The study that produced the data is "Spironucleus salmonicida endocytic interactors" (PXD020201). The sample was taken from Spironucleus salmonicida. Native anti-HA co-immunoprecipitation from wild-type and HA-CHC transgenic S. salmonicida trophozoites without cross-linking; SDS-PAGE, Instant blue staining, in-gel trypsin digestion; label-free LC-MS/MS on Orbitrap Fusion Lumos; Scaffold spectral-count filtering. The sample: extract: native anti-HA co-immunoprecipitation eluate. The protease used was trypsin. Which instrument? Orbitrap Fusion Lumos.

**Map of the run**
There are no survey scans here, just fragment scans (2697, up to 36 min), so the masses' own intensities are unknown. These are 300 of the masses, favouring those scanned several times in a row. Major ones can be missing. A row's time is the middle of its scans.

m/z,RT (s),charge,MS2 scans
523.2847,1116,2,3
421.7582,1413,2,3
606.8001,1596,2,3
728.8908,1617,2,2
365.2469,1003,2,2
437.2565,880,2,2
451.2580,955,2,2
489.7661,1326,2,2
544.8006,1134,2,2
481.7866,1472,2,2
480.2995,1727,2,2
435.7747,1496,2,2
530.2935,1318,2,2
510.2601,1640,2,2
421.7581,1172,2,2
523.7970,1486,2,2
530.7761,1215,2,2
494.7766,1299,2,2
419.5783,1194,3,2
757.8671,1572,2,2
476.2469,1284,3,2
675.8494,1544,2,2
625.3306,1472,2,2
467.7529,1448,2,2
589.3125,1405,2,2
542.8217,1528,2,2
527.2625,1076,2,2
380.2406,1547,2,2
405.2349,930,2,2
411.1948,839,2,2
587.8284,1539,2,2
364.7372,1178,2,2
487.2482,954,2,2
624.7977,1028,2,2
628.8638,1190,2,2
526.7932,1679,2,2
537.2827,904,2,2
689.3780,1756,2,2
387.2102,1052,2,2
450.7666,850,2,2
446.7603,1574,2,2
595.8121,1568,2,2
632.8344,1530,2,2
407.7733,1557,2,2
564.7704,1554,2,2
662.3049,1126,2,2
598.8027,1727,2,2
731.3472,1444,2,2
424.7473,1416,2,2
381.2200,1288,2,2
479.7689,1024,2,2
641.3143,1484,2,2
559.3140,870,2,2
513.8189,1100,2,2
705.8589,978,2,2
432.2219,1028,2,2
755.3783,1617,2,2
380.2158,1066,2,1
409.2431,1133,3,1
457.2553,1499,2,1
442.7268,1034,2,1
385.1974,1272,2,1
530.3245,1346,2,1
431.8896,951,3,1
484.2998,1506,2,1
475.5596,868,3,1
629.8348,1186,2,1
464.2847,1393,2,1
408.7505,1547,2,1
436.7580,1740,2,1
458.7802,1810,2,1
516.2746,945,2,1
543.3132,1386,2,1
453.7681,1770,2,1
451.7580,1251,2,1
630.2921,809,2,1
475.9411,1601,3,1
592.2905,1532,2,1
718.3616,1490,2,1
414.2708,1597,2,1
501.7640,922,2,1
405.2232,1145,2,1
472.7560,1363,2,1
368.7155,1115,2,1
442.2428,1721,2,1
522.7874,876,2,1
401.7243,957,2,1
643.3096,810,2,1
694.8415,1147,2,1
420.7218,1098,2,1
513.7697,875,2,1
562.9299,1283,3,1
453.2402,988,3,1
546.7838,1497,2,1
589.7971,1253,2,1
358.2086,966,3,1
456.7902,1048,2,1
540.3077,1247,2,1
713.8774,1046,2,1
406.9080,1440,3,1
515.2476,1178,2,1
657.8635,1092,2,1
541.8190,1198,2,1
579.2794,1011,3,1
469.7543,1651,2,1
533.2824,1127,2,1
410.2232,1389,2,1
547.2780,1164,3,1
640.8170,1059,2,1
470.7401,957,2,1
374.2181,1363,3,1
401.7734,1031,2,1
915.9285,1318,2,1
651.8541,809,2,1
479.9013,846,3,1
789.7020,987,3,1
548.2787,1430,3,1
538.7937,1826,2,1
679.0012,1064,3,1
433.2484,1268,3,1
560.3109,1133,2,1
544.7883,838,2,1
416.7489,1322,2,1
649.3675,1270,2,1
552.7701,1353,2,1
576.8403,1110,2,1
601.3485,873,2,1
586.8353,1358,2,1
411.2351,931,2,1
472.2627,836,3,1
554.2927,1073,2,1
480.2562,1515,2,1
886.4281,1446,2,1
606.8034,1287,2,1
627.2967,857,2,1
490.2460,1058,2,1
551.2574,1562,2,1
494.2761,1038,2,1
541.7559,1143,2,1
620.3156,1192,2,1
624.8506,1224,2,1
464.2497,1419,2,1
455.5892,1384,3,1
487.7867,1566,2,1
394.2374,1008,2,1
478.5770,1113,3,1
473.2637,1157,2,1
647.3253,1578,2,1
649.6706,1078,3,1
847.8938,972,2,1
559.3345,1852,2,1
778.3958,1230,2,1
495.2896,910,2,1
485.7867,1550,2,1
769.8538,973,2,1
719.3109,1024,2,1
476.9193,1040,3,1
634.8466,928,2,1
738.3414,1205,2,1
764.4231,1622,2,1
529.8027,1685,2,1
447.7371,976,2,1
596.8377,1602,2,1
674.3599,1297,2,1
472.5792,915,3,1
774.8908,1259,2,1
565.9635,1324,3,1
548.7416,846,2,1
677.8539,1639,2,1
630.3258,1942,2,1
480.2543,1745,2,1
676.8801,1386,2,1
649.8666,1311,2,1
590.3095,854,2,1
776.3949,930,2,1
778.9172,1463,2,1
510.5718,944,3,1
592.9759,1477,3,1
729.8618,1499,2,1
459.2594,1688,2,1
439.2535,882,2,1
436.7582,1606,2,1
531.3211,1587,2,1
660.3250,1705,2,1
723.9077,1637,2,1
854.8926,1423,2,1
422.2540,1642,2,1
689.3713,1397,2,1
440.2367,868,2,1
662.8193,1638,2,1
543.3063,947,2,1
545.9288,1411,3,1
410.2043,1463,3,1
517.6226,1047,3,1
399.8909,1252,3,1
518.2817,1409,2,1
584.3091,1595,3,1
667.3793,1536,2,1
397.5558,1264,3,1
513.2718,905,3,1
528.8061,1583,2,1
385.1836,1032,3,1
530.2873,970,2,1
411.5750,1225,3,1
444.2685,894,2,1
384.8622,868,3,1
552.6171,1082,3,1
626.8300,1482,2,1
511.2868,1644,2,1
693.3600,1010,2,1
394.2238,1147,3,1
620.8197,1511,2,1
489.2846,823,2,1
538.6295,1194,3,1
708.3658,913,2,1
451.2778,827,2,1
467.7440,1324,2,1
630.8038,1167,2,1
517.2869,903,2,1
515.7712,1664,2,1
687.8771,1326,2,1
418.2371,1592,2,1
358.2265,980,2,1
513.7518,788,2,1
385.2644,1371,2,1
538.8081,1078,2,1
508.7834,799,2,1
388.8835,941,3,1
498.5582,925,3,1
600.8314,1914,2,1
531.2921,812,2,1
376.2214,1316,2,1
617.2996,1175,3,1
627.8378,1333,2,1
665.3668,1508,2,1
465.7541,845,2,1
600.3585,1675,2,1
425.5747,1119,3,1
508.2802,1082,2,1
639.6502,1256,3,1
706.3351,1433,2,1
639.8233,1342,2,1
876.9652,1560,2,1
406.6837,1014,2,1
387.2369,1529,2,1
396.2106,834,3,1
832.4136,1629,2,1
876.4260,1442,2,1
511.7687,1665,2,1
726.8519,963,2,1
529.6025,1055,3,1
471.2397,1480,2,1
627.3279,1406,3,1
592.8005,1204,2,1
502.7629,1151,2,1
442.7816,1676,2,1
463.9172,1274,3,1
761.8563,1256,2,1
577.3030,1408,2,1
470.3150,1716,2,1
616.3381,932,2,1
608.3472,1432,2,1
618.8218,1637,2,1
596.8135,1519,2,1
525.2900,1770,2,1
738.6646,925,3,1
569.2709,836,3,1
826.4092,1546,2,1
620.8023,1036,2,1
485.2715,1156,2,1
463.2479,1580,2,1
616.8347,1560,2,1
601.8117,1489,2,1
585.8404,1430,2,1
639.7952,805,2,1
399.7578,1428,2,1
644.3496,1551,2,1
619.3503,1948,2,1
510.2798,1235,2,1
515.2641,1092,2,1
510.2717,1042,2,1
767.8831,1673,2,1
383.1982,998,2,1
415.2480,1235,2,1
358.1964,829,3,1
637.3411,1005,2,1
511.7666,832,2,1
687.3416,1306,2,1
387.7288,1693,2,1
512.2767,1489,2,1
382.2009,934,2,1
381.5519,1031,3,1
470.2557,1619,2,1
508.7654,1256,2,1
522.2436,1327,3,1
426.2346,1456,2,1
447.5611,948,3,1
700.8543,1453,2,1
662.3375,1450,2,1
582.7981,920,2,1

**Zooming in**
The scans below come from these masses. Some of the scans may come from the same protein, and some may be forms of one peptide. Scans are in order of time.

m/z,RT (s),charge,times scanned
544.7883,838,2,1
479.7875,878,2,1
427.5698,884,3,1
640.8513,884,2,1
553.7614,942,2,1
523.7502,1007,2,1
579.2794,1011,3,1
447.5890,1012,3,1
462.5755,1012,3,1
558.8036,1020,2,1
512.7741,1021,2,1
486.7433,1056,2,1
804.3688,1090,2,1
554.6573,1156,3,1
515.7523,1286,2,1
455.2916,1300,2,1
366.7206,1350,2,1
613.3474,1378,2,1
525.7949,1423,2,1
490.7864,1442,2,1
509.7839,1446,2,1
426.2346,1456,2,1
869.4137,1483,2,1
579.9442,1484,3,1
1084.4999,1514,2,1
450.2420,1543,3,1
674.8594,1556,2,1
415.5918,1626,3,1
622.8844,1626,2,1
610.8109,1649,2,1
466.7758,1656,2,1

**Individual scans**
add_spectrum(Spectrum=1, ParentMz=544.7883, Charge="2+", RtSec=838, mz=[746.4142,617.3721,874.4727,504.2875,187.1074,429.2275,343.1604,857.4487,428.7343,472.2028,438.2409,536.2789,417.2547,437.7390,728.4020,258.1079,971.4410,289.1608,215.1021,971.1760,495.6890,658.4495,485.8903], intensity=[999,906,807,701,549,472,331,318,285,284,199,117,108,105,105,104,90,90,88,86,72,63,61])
Matched peaks:
289.1608 → y(2) +NR
417.2547 → y(3) +K
504.2875 → y(4) +S
617.3721 → y(5) +I
746.4142 → y(6) +E
874.4727 → y(7) +Q
437.7390 → y(7)++
215.1021 → b(2) +DV
343.1604 → b(3) +Q
472.2028 → b(4) +E
728.4020 → y(6)-H2O
857.4487 → y(7)-NH3
428.7343 → y(7)-H2O++
429.2275 → y(7)-NH3++
187.1074 → a(2)
536.2789 → precursor-NH3++
258.1079 → int(QE)
ID: DVQEISKNR, 99%

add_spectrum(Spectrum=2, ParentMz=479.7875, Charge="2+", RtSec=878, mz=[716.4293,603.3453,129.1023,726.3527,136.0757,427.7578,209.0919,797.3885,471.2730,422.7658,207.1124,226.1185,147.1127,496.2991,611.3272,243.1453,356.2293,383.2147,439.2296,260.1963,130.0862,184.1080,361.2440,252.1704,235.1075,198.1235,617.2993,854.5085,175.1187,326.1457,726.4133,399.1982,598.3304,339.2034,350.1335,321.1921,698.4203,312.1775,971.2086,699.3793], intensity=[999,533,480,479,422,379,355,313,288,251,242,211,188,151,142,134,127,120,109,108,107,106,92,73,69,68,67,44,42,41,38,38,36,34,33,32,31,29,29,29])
Matched peaks:
147.1127 → y(1) +K
260.1963 → y(2) +L
361.2440 → y(3) +T
603.3453 → y(5) +NQ
716.4293 → y(6) +L
422.7658 → y(7)++ +K
243.1453 → b(2) +NK
356.2293 → b(3) +L
598.3304 → b(5) +NQ
699.3793 → b(6) +T
129.1023 → y(1)-H2O
130.0862 → y(1)-NH3
698.4203 → y(6)-H2O
226.1185 → b(2)-NH3
339.2034 → b(3)-NH3
471.2730 → precursor-NH3++
ID: NKLNQTLK, 99%

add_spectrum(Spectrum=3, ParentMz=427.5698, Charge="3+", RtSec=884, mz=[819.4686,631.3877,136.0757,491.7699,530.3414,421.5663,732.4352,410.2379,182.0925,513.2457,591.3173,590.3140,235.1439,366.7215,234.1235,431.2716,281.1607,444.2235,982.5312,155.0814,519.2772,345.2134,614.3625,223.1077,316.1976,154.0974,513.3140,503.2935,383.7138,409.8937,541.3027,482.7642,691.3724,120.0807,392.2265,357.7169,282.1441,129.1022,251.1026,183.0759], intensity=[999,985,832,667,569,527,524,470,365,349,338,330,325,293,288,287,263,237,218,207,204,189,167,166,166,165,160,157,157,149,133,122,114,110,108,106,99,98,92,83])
Matched peaks:
431.2716 → y(3) +RQK
530.3414 → y(4) +V
631.3877 → y(5) +T
316.1976 → y(5)++
732.4352 → y(6) +T
366.7215 → y(6)++
819.4686 → y(7) +S
410.2379 → y(7)++
982.5312 → y(8) +Y
491.7699 → y(8)++
541.3027 → y(9)++ +V
129.1022 → y(1)-H2O
513.3140 → y(4)-NH3
614.3625 → y(5)-NH3
357.7169 → y(6)-H2O++
482.7642 → y(8)-H2O++
182.0925 → b(2)-H2O
183.0759 → b(2)-NH3
281.1607 → b(3)-H2O
282.1441 → b(3)-NH3
444.2235 → b(4)-H2O
421.5663 → precursor-H2O+++
223.1077 → int(YS-CO)
251.1026 → int(YS)
136.0757 → imm Y
ID: QAVYSTTVRQK, 99%

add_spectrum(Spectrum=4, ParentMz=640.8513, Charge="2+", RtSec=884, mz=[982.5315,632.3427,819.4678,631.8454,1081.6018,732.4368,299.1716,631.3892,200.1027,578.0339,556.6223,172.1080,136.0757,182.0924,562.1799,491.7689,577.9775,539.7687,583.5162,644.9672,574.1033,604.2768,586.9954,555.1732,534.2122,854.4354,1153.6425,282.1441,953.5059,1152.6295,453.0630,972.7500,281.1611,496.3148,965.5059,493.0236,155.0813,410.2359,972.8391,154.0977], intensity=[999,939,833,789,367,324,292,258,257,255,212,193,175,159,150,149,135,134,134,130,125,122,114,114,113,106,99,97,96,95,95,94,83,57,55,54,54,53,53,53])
Same neutral mass as scan 3, in a different charge state and at about the same time. The peaks in common include scan 3's y(5), y(6), y(7), y(7)++, y(8) and y(8)++.
Matched peaks:
631.3892 → y(5)
732.4368 → y(6) +T
819.4678 → y(7) +S
410.2359 → y(7)++
982.5315 → y(8) +Y
491.7689 → y(8)++
1081.6018 → y(9) +V
1152.6295 → y(10) +A
200.1027 → b(2) +QA
299.1716 → b(3) +V
965.5059 → y(8)-NH3
182.0924 → b(2)-H2O
281.1611 → b(3)-H2O
282.1441 → b(3)-NH3
172.1080 → a(2)
631.8454 → precursor-H2O++
632.3427 → precursor-NH3++
136.0757 → imm Y
1153.6425 → y(10) isotope
ID: QAVYSTTVRQK, 99%

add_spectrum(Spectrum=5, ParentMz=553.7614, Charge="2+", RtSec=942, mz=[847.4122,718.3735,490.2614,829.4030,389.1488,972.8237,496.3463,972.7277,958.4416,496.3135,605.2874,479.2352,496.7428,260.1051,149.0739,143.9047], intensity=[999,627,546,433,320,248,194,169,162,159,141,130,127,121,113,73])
Matched peaks:
490.2614 → y(5)
605.2874 → y(6) +D
718.3735 → y(7) +L
847.4122 → y(8) +E
260.1051 → b(2) +MQ
389.1488 → b(3) +E
829.4030 → y(8)-H2O
958.4416 → y(9)-NH3
479.2352 → y(9)-H2O++
ID: MQELDGTANK, 90%

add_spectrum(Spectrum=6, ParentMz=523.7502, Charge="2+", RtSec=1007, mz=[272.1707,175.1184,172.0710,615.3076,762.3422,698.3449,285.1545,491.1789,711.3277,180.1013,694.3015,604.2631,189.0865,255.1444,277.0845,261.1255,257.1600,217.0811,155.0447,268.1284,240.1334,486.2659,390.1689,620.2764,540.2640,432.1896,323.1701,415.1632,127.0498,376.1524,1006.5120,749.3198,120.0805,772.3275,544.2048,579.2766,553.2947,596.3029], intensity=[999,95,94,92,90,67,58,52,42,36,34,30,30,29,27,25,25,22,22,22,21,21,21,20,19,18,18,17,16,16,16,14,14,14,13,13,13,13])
Matched peaks:
175.1184 → y(1) +R
272.1707 → y(2) +P
486.2659 → y(4) +VD
615.3076 → y(5) +E
762.3422 → y(6) +M(ox)
172.0710 → b(2) +GN
285.1545 → b(3) +I
432.1896 → b(4) +M(ox)
255.1444 → y(2)-NH3
698.3449 → y(6)-CH4SO
155.0447 → b(2)-NH3
268.1284 → b(3)-NH3
415.1632 → b(4)-NH3
544.2048 → b(5)-NH3
596.3029 → b(6)-CH4SO
711.3277 → b(7)-CH4SO
257.1600 → a(3)
261.1255 → int(IM(ox))
277.0845 → int(M(ox)E)
376.1524 → int(M(ox)EV)
390.1689 → int(IM(ox)E)
491.1789 → int(M(ox)EVD)
ID: GNIM(ox)EVDPR, 99%

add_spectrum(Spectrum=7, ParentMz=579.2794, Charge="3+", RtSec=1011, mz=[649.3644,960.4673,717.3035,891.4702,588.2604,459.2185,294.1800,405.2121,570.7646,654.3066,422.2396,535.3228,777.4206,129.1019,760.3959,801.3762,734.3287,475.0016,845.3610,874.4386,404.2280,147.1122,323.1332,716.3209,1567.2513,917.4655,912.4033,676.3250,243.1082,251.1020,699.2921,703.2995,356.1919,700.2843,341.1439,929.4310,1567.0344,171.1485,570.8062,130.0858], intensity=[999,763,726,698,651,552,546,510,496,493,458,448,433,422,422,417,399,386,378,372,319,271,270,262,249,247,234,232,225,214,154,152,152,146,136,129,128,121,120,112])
Matched peaks:
147.1122 → y(1) +K
294.1800 → y(2) +F
422.2396 → y(3) +Q
535.3228 → y(4) +I
649.3644 → y(5) +N
777.4206 → y(6) +Q
891.4702 → y(7) +N
459.2185 → b(4)
588.2604 → b(5) +E
717.3035 → b(6) +E
845.3610 → b(7) +Q
129.1019 → y(1)-H2O
130.0858 → y(1)-NH3
404.2280 → y(3)-H2O
405.2121 → y(3)-NH3
760.3959 → y(6)-NH3
874.4386 → y(7)-NH3
699.2921 → b(6)-H2O
243.1082 → int(QN)
356.1919 → int(QNI)
ID: KQSDEEQNQNIQFK, 99%

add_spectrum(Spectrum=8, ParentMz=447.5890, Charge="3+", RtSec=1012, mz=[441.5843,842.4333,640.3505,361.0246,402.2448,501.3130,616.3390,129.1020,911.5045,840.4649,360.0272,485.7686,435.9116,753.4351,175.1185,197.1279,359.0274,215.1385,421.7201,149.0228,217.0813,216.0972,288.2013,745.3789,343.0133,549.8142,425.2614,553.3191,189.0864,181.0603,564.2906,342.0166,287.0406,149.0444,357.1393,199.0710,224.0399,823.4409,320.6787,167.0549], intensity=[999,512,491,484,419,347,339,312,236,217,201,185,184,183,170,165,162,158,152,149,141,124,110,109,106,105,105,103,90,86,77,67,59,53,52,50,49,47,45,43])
Matched peaks:
175.1185 → y(1) +R
288.2013 → y(2) +I
402.2448 → y(3) +N
501.3130 → y(4) +V
616.3390 → y(5) +D
745.3789 → y(6) +E
842.4333 → y(7) +P
421.7201 → y(7)++
485.7686 → y(8)++ +K
549.8142 → y(9)++ +K
215.1385 → a(2)
441.5843 → precursor-H2O+++
ID: EIKKPEDVNIR, 99%
Further peaks fit a co-eluting peptide: SQSEASISQHLR/3 at m/z 448.23, with b(2) 216.0972, y(3) 425.2614, y(4) 553.3191, y(5) 640.3505, y(6) 753.4351, y(7) 840.4649, y(8) 911.5045

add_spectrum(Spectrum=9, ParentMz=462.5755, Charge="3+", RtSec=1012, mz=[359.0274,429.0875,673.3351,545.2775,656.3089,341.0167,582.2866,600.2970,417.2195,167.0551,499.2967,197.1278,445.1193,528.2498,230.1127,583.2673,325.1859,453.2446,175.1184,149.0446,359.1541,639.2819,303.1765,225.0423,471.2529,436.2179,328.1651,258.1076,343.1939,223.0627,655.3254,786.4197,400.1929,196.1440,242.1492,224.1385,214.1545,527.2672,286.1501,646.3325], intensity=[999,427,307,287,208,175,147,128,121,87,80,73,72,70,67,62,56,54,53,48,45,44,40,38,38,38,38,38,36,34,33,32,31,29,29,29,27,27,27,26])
Matched peaks:
175.1184 → y(1) +R
303.1765 → y(2) +Q
417.2195 → y(3) +N
545.2775 → y(4) +Q
673.3351 → y(5) +Q
786.4197 → y(6) +I
242.1492 → b(2) +QL
343.1939 → b(3) +T
471.2529 → b(4) +Q
600.2970 → b(5) +E
286.1501 → y(2)-NH3
400.1929 → y(3)-NH3
527.2672 → y(4)-H2O
528.2498 → y(4)-NH3
656.3089 → y(5)-NH3
224.1385 → b(2)-H2O
325.1859 → b(3)-H2O
453.2446 → b(4)-H2O
582.2866 → b(5)-H2O
583.2673 → b(5)-NH3
214.1545 → a(2)
230.1127 → int(TQ)
258.1076 → int(QE)
359.1541 → int(TQE)
ID: QLTQEIQQNQR, 99%

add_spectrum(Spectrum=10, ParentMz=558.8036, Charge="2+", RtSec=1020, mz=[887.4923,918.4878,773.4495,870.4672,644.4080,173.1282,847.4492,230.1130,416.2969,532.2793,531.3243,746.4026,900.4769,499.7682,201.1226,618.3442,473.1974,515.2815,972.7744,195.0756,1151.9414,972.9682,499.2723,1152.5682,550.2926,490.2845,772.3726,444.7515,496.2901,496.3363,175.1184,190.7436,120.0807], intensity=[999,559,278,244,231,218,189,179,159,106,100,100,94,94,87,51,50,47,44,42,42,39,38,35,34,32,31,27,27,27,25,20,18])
Matched peaks:
175.1184 → y(1) +R
416.2969 → y(3) +KL
531.3243 → y(4) +D
644.4080 → y(5) +I
773.4495 → y(6) +E
887.4923 → y(7) +N
230.1130 → b(2) +TQ
473.1974 → b(4) +NE
870.4672 → y(7)-NH3
499.2723 → y(8)-H2O++
499.7682 → y(8)-NH3++
550.2926 → precursor-NH3++
ID: TQNEIDKLR, 99%

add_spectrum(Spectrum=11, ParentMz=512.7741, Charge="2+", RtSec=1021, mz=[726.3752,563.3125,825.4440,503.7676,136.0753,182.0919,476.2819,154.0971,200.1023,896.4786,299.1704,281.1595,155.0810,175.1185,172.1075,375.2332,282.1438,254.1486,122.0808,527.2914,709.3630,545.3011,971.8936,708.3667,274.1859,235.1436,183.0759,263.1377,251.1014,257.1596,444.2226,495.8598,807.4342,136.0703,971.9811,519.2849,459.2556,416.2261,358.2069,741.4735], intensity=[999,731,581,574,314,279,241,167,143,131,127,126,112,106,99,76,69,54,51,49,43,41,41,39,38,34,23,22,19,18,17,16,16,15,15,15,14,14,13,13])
Against scan 3, this peptide measures about 256.15 Da lighter. Shifted by that mass: that scan's y(3) to 175.1185 (y(1) here), y(4) to 274.1859 (y(2) here), y(5) to 375.2332 (y(3) here), y(6) to 476.2819 (y(4) here), y(7) to 563.3125 (y(5) here).
Matched peaks:
175.1185 → y(1) +R
274.1859 → y(2) +V
375.2332 → y(3) +T
476.2819 → y(4) +T
563.3125 → y(5) +S
726.3752 → y(6) +Y
825.4440 → y(7) +V
896.4786 → y(8) +A
200.1023 → b(2) +QA
299.1704 → b(3) +V
257.1596 → y(2)-NH3
358.2069 → y(3)-NH3
459.2556 → y(4)-NH3
545.3011 → y(5)-H2O
708.3667 → y(6)-H2O
807.4342 → y(7)-H2O
182.0919 → b(2)-H2O
183.0759 → b(2)-NH3
281.1595 → b(3)-H2O
282.1438 → b(3)-NH3
444.2226 → b(4)-H2O
172.1075 → a(2)
503.7676 → precursor-H2O++
235.1436 → int(VY-CO)
251.1014 → int(YS)
263.1377 → int(VY)
136.0753 → imm Y
ID: QAVYSTTVR, 99%

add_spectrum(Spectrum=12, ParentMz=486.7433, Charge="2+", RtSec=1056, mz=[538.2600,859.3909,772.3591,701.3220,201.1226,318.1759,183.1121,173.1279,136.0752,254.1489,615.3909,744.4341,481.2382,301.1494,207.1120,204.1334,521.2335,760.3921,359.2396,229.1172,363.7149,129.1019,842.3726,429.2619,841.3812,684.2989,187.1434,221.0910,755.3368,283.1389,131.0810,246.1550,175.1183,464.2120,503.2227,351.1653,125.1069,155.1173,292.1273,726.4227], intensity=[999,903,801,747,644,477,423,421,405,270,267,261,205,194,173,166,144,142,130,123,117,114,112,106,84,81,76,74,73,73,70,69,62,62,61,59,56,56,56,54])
Matched peaks:
204.1334 → y(2) +GK
318.1759 → y(3) +N
481.2382 → y(4) +Y
538.2600 → y(5) +G
701.3220 → y(6) +Y
351.1653 → y(6)++
772.3591 → y(7) +A
859.3909 → y(8) +S
201.1226 → b(2) +LS
129.1019 → y(1)-H2O
301.1494 → y(3)-NH3
464.2120 → y(4)-NH3
521.2335 → y(5)-NH3
684.2989 → y(6)-NH3
755.3368 → y(7)-NH3
841.3812 → y(8)-H2O
842.3726 → y(8)-NH3
183.1121 → b(2)-H2O
254.1489 → b(3)-H2O
173.1279 → a(2)
221.0910 → int(YG)
292.1273 → int(AYG)
136.0752 → imm Y
ID: LSAYGYNGK, 99%

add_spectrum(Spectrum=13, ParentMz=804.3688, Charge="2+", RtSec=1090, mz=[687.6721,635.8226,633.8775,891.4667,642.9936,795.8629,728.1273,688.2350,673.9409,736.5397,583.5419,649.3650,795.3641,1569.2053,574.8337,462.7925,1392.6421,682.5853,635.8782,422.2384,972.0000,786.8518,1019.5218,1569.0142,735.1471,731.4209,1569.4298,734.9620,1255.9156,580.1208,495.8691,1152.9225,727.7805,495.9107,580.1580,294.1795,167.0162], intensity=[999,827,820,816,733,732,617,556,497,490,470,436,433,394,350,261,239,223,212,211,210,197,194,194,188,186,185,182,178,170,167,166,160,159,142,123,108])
Relative to scan 7, this peptide measures about 128.09 Da lighter. The peaks in common include scan 7's y(2), y(3), y(5) and y(7).
Matched peaks:
294.1795 → y(2) +FK
422.2384 → y(3) +Q
649.3650 → y(5) +NI
891.4667 → y(7) +NQ
1019.5218 → y(8) +Q
1392.6421 → y(11) +DEE
795.3641 → precursor-H2O++
795.8629 → precursor-H2O++ isotope
ID: QSDEEQNQNIQFK, 99%

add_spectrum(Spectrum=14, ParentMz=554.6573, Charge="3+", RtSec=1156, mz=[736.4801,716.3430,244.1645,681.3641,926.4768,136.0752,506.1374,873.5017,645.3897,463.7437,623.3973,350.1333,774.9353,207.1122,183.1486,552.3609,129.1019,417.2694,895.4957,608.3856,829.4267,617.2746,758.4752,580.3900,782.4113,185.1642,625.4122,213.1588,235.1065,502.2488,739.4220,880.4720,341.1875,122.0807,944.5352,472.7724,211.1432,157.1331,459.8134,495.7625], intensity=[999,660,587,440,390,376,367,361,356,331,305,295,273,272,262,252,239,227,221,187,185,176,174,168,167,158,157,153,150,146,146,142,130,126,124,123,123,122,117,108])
Matched peaks:
244.1645 → y(2) +PK
502.2488 → y(4) +EE
617.2746 → y(5) +D
716.3430 → y(6) +V
829.4267 → y(7) +I
926.4768 → y(8) +P
463.7437 → y(8)++
739.4220 → y(13)++
774.9353 → y(14)++ +A
608.3856 → b(6)
736.4801 → b(7) +K
417.2694 → b(8)++ +P
129.1019 → y(1)-H2O
157.1331 → a(2)
580.3900 → a(6)
183.1486 → int(PI-CO)
185.1642 → int(IV-CO)
211.1432 → int(PI)
213.1588 → int(IV)
ID: LAARPVKPIVDEEPK, 99%
Further peaks fit a co-eluting peptide: YADLGLKEAK/2 at m/z 554.31, with b(2) 235.1065, b(3) 350.1333, y(6) 645.3897, y(7) 758.4752, y(8) 873.5017, y(9) 944.5352

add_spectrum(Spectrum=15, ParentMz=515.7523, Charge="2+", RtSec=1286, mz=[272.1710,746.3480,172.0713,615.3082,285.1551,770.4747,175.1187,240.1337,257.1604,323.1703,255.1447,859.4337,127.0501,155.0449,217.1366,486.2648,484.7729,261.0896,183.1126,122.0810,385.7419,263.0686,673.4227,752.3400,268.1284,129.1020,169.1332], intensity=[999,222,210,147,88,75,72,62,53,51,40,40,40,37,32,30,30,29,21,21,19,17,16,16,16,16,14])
Compared with scan 6, the neutral mass is about 16.00 Da lighter. Shared peaks include scan 6's b(2), b(3), y(1), y(2), y(4) and y(5). Shifted by that mass: that scan's y(6) to 746.3480.
Matched peaks:
175.1187 → y(1) +R
272.1710 → y(2) +P
486.2648 → y(4) +VD
615.3082 → y(5) +E
746.3480 → y(6) +M
859.4337 → y(7) +I
172.0713 → b(2) +GN
285.1551 → b(3) +I
255.1447 → y(2)-NH3
155.0449 → b(2)-NH3
268.1284 → b(3)-NH3
257.1604 → a(3)
261.0896 → int(ME)
ID: GNIMEVDPR, 99%

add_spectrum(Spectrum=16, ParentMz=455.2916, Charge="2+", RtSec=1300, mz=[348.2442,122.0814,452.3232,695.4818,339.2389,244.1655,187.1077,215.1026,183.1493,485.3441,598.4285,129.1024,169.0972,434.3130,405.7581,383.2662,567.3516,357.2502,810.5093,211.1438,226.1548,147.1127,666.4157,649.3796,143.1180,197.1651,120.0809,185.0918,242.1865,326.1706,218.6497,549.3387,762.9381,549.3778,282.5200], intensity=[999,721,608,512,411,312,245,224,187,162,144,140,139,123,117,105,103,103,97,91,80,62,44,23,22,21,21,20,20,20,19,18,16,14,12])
Matched peaks:
147.1127 → y(1) +K
244.1655 → y(2) +P
357.2502 → y(3) +I
485.3441 → y(4) +K
598.4285 → y(5) +L
695.4818 → y(6) +P
348.2442 → y(6)++
810.5093 → y(7) +D
405.7581 → y(7)++
215.1026 → b(2) +VD
666.4157 → b(6)
129.1024 → y(1)-H2O
226.1548 → y(2)-H2O
339.2389 → y(3)-H2O
187.1077 → a(2)
183.1493 → int(PL-CO)
211.1438 → int(PL)
242.1865 → int(LK)
326.1706 → int(DPL)
452.3232 → int(PLKI)
549.3778 → int(PLKIP)
ID: VDPLKIPK, 99%

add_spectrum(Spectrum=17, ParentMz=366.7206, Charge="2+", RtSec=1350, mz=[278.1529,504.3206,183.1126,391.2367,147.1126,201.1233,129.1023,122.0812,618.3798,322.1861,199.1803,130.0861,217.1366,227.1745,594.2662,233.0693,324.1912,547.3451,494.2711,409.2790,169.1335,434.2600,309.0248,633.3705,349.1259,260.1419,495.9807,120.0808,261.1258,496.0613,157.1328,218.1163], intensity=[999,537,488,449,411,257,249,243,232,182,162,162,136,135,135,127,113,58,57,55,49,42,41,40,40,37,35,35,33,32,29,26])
Matched peaks: no assignments
ID: none found

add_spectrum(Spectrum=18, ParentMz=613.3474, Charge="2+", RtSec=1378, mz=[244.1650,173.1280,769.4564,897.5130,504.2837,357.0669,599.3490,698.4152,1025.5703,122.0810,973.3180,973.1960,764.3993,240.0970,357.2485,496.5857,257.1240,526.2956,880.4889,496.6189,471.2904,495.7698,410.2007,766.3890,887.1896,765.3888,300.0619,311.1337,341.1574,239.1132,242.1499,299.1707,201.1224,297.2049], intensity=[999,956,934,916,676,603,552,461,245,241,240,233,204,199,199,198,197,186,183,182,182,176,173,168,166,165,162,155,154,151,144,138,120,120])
Matched peaks:
244.1650 → y(2) +PK
357.2485 → y(3) +I
471.2904 → y(4) +N
599.3490 → y(5) +Q
698.4152 → y(6) +V
769.4564 → y(7) +A
897.5130 → y(8) +Q
1025.5703 → y(9) +Q
201.1224 → b(2) +SI
880.4889 → y(8)-NH3
173.1280 → a(2)
242.1499 → int(IQ)
257.1240 → int(QQ)
299.1707 → int(QAV)
ID: SIQQAVQNIPK, 99%

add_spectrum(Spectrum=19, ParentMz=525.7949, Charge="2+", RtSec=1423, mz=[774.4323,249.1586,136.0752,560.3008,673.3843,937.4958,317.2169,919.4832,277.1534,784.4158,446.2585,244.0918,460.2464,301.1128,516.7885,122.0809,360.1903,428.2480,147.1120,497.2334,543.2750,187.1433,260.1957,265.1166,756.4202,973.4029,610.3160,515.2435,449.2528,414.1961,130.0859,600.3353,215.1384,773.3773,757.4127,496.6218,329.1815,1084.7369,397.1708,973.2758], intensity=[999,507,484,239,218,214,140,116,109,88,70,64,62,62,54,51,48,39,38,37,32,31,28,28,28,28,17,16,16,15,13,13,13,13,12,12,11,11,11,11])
Matched peaks:
147.1120 → y(1) +K
260.1957 → y(2) +L
317.2169 → y(3) +G
446.2585 → y(4) +E
560.3008 → y(5) +N
673.3843 → y(6) +I
774.4323 → y(7) +T
937.4958 → y(8) +Y
277.1534 → b(2) +LY
130.0859 → y(1)-NH3
428.2480 → y(4)-H2O
543.2750 → y(5)-NH3
756.4202 → y(7)-H2O
757.4127 → y(7)-NH3
919.4832 → y(8)-H2O
460.2464 → y(8)-H2O++
360.1903 → b(3)-H2O
773.3773 → b(7)-H2O
249.1586 → a(2)
516.7885 → precursor-H2O++
187.1433 → int(TI-CO)
215.1384 → int(TI)
244.0918 → int(NE)
265.1166 → int(YT)
301.1128 → int(NEG)
329.1815 → int(TIN)
414.1961 → int(INEG)
136.0752 → imm Y
ID: LYTINEGLK, 99%

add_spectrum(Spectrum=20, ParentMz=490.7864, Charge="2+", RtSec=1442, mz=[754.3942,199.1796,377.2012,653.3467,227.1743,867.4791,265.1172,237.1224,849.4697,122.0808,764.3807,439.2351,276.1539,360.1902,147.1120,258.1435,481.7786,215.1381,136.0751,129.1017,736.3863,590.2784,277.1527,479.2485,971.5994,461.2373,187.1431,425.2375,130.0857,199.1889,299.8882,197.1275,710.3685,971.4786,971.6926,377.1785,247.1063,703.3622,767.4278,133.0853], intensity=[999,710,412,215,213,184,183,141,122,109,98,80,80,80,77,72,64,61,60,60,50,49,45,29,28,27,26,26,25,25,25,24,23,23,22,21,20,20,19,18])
Matched peaks:
147.1120 → y(1) +K
276.1539 → y(2) +E
377.2012 → y(3) +T
653.3467 → y(5) +YI
754.3942 → y(6) +T
867.4791 → y(7) +L
227.1743 → b(2) +LL
129.1017 → y(1)-H2O
130.0857 → y(1)-NH3
258.1435 → y(2)-H2O
736.3863 → y(6)-H2O
849.4697 → y(7)-H2O
425.2375 → y(7)-H2O++
199.1796 → a(2)
481.7786 → precursor-H2O++
187.1431 → int(LT-CO)
197.1275 → int(LT-H2O)
215.1381 → int(LT)
237.1224 → int(TY-CO)
247.1063 → int(TY-H2O)
265.1172 → int(TY)
277.1527 → int(YI)
479.2485 → int(TYIT)
136.0751 → imm Y
ID: LLTYITEK, 99%

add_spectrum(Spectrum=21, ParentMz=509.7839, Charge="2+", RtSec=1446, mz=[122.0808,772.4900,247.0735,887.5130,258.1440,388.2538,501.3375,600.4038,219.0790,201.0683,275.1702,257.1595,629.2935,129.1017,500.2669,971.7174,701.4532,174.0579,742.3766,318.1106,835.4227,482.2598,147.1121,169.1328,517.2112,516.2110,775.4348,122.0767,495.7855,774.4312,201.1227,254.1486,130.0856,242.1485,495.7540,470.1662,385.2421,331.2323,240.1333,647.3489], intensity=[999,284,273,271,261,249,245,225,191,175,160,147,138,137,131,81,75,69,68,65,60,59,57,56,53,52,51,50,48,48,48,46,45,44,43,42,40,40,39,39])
Matched peaks:
147.1121 → y(1) +K
275.1702 → y(2) +Q
388.2538 → y(3) +L
501.3375 → y(4) +I
600.4038 → y(5) +V
701.4532 → y(6) +T
772.4900 → y(7) +A
887.5130 → y(8) +D
247.0735 → b(2) +MD
318.1106 → b(3) +A
129.1017 → y(1)-H2O
130.0856 → y(1)-NH3
257.1595 → y(2)-H2O
258.1440 → y(2)-NH3
219.0790 → a(2)
201.1227 → int(TV)
242.1485 → int(LQ)
385.2421 → int(ATVI)
ID: MDATVILQK, 99%

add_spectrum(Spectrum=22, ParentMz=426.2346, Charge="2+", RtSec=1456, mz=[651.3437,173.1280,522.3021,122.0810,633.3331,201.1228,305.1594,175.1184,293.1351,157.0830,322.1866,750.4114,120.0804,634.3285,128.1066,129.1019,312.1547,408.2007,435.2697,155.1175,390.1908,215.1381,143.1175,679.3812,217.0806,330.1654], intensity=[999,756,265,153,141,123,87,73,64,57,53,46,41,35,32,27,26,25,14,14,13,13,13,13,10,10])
Matched peaks:
175.1184 → y(1) +R
322.1866 → y(2) +F
435.2697 → y(3) +I
522.3021 → y(4) +S
651.3437 → y(5) +E
750.4114 → y(6) +V
201.1228 → b(2) +TV
330.1654 → b(3) +E
305.1594 → y(2)-NH3
633.3331 → y(5)-H2O
312.1547 → b(3)-H2O
173.1280 → a(2)
217.0806 → int(ES)
120.0804 → imm F
ID: TVESIFR, 99%

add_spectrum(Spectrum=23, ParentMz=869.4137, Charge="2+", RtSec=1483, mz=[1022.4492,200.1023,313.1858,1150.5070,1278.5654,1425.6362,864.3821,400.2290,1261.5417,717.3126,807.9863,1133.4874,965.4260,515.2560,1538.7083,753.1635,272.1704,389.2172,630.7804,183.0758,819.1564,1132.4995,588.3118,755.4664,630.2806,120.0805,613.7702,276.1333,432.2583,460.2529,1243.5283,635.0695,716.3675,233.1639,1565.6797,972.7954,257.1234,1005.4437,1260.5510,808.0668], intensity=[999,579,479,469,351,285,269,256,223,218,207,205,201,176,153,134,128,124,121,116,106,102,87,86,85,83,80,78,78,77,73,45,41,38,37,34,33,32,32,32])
Matched peaks:
272.1704 → y(2) +PR
400.2290 → y(3) +Q
515.2560 → y(4) +D
630.2806 → y(5) +D
717.3126 → y(6) +S
864.3821 → y(7) +F
965.4260 → y(8) +T
1022.4492 → y(9) +G
1150.5070 → y(10) +Q
1278.5654 → y(11) +Q
1425.6362 → y(12) +F
1538.7083 → y(13) +L
200.1023 → b(2) +AQ
313.1858 → b(3) +L
460.2529 → b(4) +F
588.3118 → b(5) +Q
716.3675 → b(6) +Q
1132.4995 → y(10)-H2O
1133.4874 → y(10)-NH3
1260.5510 → y(11)-H2O
1261.5417 → y(11)-NH3
630.7804 → y(11)-H2O++
183.0758 → b(2)-NH3
432.2583 → a(4)
257.1234 → int(QQ)
276.1333 → int(FQ)
389.2172 → int(QLF)
120.0805 → imm F
ID: AQLFQQGTFSDDQPR, 99%

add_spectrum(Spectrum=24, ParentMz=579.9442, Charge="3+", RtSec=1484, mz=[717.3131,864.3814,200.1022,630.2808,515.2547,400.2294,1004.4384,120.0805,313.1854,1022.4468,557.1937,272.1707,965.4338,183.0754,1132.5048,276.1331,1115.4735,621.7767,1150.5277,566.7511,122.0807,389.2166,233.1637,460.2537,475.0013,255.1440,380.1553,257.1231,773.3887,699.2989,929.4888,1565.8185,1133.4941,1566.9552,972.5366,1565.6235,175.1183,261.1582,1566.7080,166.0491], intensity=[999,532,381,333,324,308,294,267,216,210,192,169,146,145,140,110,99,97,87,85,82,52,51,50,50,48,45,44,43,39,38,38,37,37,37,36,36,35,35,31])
Same neutral mass as scan 23, at another charge and at about the same time. Recurring here: scan 23's y(2), y(3), y(4), y(5), y(6), y(7), y(8) and y(9).
Matched peaks:
175.1183 → y(1) +R
272.1707 → y(2) +P
400.2294 → y(3) +Q
515.2547 → y(4) +D
630.2808 → y(5) +D
717.3131 → y(6) +S
864.3814 → y(7) +F
965.4338 → y(8) +T
1022.4468 → y(9) +G
200.1022 → b(2) +AQ
313.1854 → b(3) +L
460.2537 → b(4) +F
773.3887 → b(7) +QQG
255.1440 → y(2)-NH3
699.2989 → y(6)-H2O
1004.4384 → y(9)-H2O
1132.5048 → y(10)-H2O
566.7511 → y(10)-H2O++
183.0754 → b(2)-NH3
233.1637 → int(LF-CO)
257.1231 → int(QQ)
261.1582 → int(LF)
276.1331 → int(FQ)
389.2166 → int(QLF)
120.0805 → imm F
ID: AQLFQQGTFSDDQPR, 99%

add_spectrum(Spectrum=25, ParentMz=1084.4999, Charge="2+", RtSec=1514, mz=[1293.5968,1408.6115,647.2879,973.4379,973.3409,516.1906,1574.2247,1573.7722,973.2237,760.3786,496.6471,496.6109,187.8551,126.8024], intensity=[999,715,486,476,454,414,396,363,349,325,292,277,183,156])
Matched peaks:
1293.5968 → y(12)
1408.6115 → y(13) +D
647.2879 → b(6)
760.3786 → b(7) +I
516.1906 → b(5)-H2O
ID: SETSELIDPSVADSM(ox)ISENK, 60%

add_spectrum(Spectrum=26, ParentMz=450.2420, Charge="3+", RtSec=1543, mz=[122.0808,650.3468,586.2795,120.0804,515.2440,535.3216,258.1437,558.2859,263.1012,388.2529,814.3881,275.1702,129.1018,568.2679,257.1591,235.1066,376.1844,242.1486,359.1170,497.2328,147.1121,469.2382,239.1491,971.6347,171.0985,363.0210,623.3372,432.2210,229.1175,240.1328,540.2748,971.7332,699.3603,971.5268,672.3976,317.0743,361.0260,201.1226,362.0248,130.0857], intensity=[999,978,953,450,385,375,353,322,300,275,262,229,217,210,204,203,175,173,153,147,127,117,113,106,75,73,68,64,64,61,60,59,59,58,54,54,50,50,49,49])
Matched peaks:
147.1121 → y(1) +K
275.1702 → y(2) +Q
388.2529 → y(3) +I
535.3216 → y(4) +F
650.3468 → y(5) +D
515.2440 → b(5)
586.2795 → b(6) +A
699.3603 → b(7) +L
814.3881 → b(8) +D
129.1018 → y(1)-H2O
130.0857 → y(1)-NH3
257.1591 → y(2)-H2O
258.1437 → y(2)-NH3
497.2328 → b(5)-H2O
568.2679 → b(6)-H2O
558.2859 → a(6)
201.1226 → int(LD-CO)
229.1175 → int(LD)
235.1066 → int(DF-CO)
242.1486 → int(IQ)
263.1012 → int(DF)
359.1170 → int(DGDA)
376.1844 → int(LDF)
120.0804 → imm F
ID: KVDGDALDFIQK, 99%

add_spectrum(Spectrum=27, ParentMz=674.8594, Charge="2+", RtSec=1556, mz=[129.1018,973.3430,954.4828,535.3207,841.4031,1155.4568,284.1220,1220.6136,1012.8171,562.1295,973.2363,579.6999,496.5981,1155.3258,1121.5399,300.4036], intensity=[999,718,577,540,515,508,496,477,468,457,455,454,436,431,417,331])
Matched peaks:
535.3207 → y(4)
1121.5399 → y(10)
1220.6136 → y(11) +V
129.1018 → y(1)-H2O
ID: KVDGDALDFIQK, 90%

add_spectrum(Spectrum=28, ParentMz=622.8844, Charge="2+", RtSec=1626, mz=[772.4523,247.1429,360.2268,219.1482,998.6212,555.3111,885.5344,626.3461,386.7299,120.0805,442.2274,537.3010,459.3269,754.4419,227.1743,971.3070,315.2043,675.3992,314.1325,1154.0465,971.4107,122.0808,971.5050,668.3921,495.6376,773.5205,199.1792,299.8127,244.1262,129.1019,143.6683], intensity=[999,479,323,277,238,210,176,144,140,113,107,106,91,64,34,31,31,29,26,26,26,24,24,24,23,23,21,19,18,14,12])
Matched peaks:
459.3269 → y(4)
675.3992 → y(6) +TD
772.4523 → y(7) +P
386.7299 → y(7)++
885.5344 → y(8) +L
998.6212 → y(9) +L
247.1429 → b(2) +FV
360.2268 → b(3) +L
129.1019 → y(1)-H2O
754.4419 → y(7)-H2O
219.1482 → a(2)
199.1792 → int(LL-CO)
227.1743 → int(LL)
244.1262 → int(DK)
314.1325 → int(PTD)
442.2274 → int(PTDK)
555.3111 → int(PTDKI)
626.3461 → int(PTDKIA)
120.0805 → imm F
ID: FVLLPTDKIAK, 99%

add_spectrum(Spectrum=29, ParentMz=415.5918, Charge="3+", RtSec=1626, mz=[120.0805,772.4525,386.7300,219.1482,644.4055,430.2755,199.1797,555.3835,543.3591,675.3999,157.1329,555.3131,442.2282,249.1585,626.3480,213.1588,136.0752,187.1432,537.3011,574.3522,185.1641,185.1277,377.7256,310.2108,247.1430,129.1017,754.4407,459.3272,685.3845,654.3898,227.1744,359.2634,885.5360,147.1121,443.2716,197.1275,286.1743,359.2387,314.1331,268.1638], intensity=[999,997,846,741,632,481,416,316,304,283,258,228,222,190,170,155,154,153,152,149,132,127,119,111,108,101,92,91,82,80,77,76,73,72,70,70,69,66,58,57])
The same neutral mass as scan 28, at another charge and at about the same time. Recurring here: scan 28's b(2), y(4), y(6), y(7), y(7)++ and y(8).
Matched peaks:
147.1121 → y(1) +K
459.3272 → y(4) +KIA
574.3522 → y(5) +D
675.3999 → y(6) +T
772.4525 → y(7) +P
386.7300 → y(7)++
885.5360 → y(8) +L
443.2716 → y(8)++
247.1430 → b(2) +FV
129.1017 → y(1)-H2O
754.4407 → y(7)-H2O
377.7256 → y(7)-H2O++
219.1482 → a(2)
157.1329 → int(IA-CO)
185.1277 → int(IA)
185.1641 → int(VL-CO)
199.1797 → int(LL-CO)
213.1588 → int(VL)
227.1744 → int(LL)
314.1331 → int(PTD)
442.2282 → int(PTDK)
555.3131 → int(PTDKI)
626.3480 → int(PTDKIA)
120.0805 → imm F
ID: FVLLPTDKIAK, 99%

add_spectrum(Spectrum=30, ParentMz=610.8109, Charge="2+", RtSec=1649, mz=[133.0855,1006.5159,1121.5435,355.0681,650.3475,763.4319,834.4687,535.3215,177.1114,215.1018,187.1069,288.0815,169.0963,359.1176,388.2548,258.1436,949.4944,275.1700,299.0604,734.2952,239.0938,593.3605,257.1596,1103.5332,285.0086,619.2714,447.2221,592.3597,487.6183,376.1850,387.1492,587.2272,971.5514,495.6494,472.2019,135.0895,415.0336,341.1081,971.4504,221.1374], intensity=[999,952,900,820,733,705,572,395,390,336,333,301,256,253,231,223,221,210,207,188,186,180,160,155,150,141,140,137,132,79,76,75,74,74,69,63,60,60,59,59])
Against scan 26, this peptide measures about 128.10 Da lighter. The peaks in common include that scan's y(2), y(3), y(4) and y(5). Shifted by that mass: scan 26's b(5) to 387.1492 (b(4) here).
Matched peaks:
275.1700 → y(2) +QK
388.2548 → y(3) +I
535.3215 → y(4) +F
650.3475 → y(5) +D
763.4319 → y(6) +L
834.4687 → y(7) +A
949.4944 → y(8) +D
1006.5159 → y(9) +G
1121.5435 → y(10) +D
215.1018 → b(2) +VD
387.1492 → b(4) +GD
257.1596 → y(2)-H2O
258.1436 → y(2)-NH3
1103.5332 → y(10)-H2O
187.1069 → a(2)
288.0815 → int(DGD)
359.1176 → int(DGDA)
376.1850 → int(LDF)
447.2221 → int(ALDF)
ID: VDGDALDFIQK, 99%

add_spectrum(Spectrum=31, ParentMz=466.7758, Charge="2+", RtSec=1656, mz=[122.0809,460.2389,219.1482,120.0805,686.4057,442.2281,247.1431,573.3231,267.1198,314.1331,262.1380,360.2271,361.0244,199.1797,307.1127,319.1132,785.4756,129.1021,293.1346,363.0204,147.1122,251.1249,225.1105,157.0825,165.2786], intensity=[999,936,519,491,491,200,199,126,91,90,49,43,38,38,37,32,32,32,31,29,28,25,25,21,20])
Compared with scan 29, this peptide measures about 312.22 Da lighter. Recurring here: that scan's b(2) and y(1). Moved by the same mass: scan 29's y(5) to 262.1380 (y(2) here), y(7) to 460.2389 (y(4) here), y(8) to 573.3231 (y(5) here).
Matched peaks:
147.1122 → y(1) +K
262.1380 → y(2) +D
460.2389 → y(4) +PT
573.3231 → y(5) +L
686.4057 → y(6) +L
785.4756 → y(7) +V
247.1431 → b(2) +FV
360.2271 → b(3) +L
129.1021 → y(1)-H2O
442.2281 → y(4)-H2O
219.1482 → a(2)
314.1331 → int(PTD)
120.0805 → imm F
ID: FVLLPTDK, 99%

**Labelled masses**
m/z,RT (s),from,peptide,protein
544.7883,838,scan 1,DVQEISKNR,Kinase (V6LCH9)
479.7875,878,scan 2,NKLNQTLK,Kinase (V6LCH9)
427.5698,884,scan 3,QAVYSTTVRQK,Kinase (V6LCH9)
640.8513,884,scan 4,QAVYSTTVRQK,Kinase (V6LCH9)
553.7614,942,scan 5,MQELDGTANK,phosphopyruvate hydratase (V6LEX0)
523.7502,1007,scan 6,GNIM(ox)EVDPR,Kinase (V6LCH9)
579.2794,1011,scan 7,KQSDEEQNQNIQFK,Kinase (V6LCH9)
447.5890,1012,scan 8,EIKKPEDVNIR,Kinase (V6LCH9)
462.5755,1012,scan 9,QLTQEIQQNQR,Kinase (V6LCH9)
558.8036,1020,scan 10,TQNEIDKLR,Kinase (V6LCH9)
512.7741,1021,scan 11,QAVYSTTVR,Kinase (V6LCH9)
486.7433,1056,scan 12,LSAYGYNGK,Kinase (V6LCH9)
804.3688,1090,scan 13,QSDEEQNQNIQFK,Kinase (V6LCH9)
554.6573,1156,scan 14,LAARPVKPIVDEEPK,Kinase (V6LCH9)
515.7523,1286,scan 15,GNIMEVDPR,Kinase (V6LCH9)
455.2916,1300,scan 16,VDPLKIPK,Kinase (V6LCH9)
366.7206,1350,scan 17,not assigned,-
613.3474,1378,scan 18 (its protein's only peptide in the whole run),SIQQAVQNIPK,Uncharacterized protein (V6LN93) (rests on one peptide)
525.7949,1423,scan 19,LYTINEGLK,Kinase (V6LCH9)
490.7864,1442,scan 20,LLTYITEK,Kinase (V6LCH9)
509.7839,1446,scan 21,MDATVILQK,Kinase (V6LCH9)
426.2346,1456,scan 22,TVESIFR,Kinase (V6LCH9)
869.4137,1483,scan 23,AQLFQQGTFSDDQPR,Kinase (V6LCH9)
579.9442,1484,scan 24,AQLFQQGTFSDDQPR,Kinase (V6LCH9)
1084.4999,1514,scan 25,SETSELIDPSVADSM(ox)ISENK (uncertain),"Kinase (V6LCH9), if the peptide is right"
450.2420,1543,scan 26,KVDGDALDFIQK,Kinase (V6LCH9)
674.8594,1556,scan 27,KVDGDALDFIQK,Kinase (V6LCH9)
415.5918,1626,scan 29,FVLLPTDKIAK,Kinase (V6LCH9)
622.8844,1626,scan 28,FVLLPTDKIAK,Kinase (V6LCH9)
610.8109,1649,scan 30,VDGDALDFIQK,Kinase (V6LCH9)
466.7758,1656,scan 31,FVLLPTDK,Kinase (V6LCH9)

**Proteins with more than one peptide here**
- Scans 1, 2, 3, 4, 6, 7, 8, 9, 10, 11, 12, 13, 14, 15, 16, 19, 20, 21, 22, 23, 24, 26, 27, 28, 29, 30 and 31: 22 peptides of Kinase (SS50377_18486, V6LCH9). These scans cover residues 93-101, 225-233, 408-415, 464-474, 553-575, 607-615, 631-657, 660-682, 711-718, 807-817, 847-857, 1044-1058, 1084-1092 and 1149-1160 of its 1191 residues. Scan 25 may belong here too.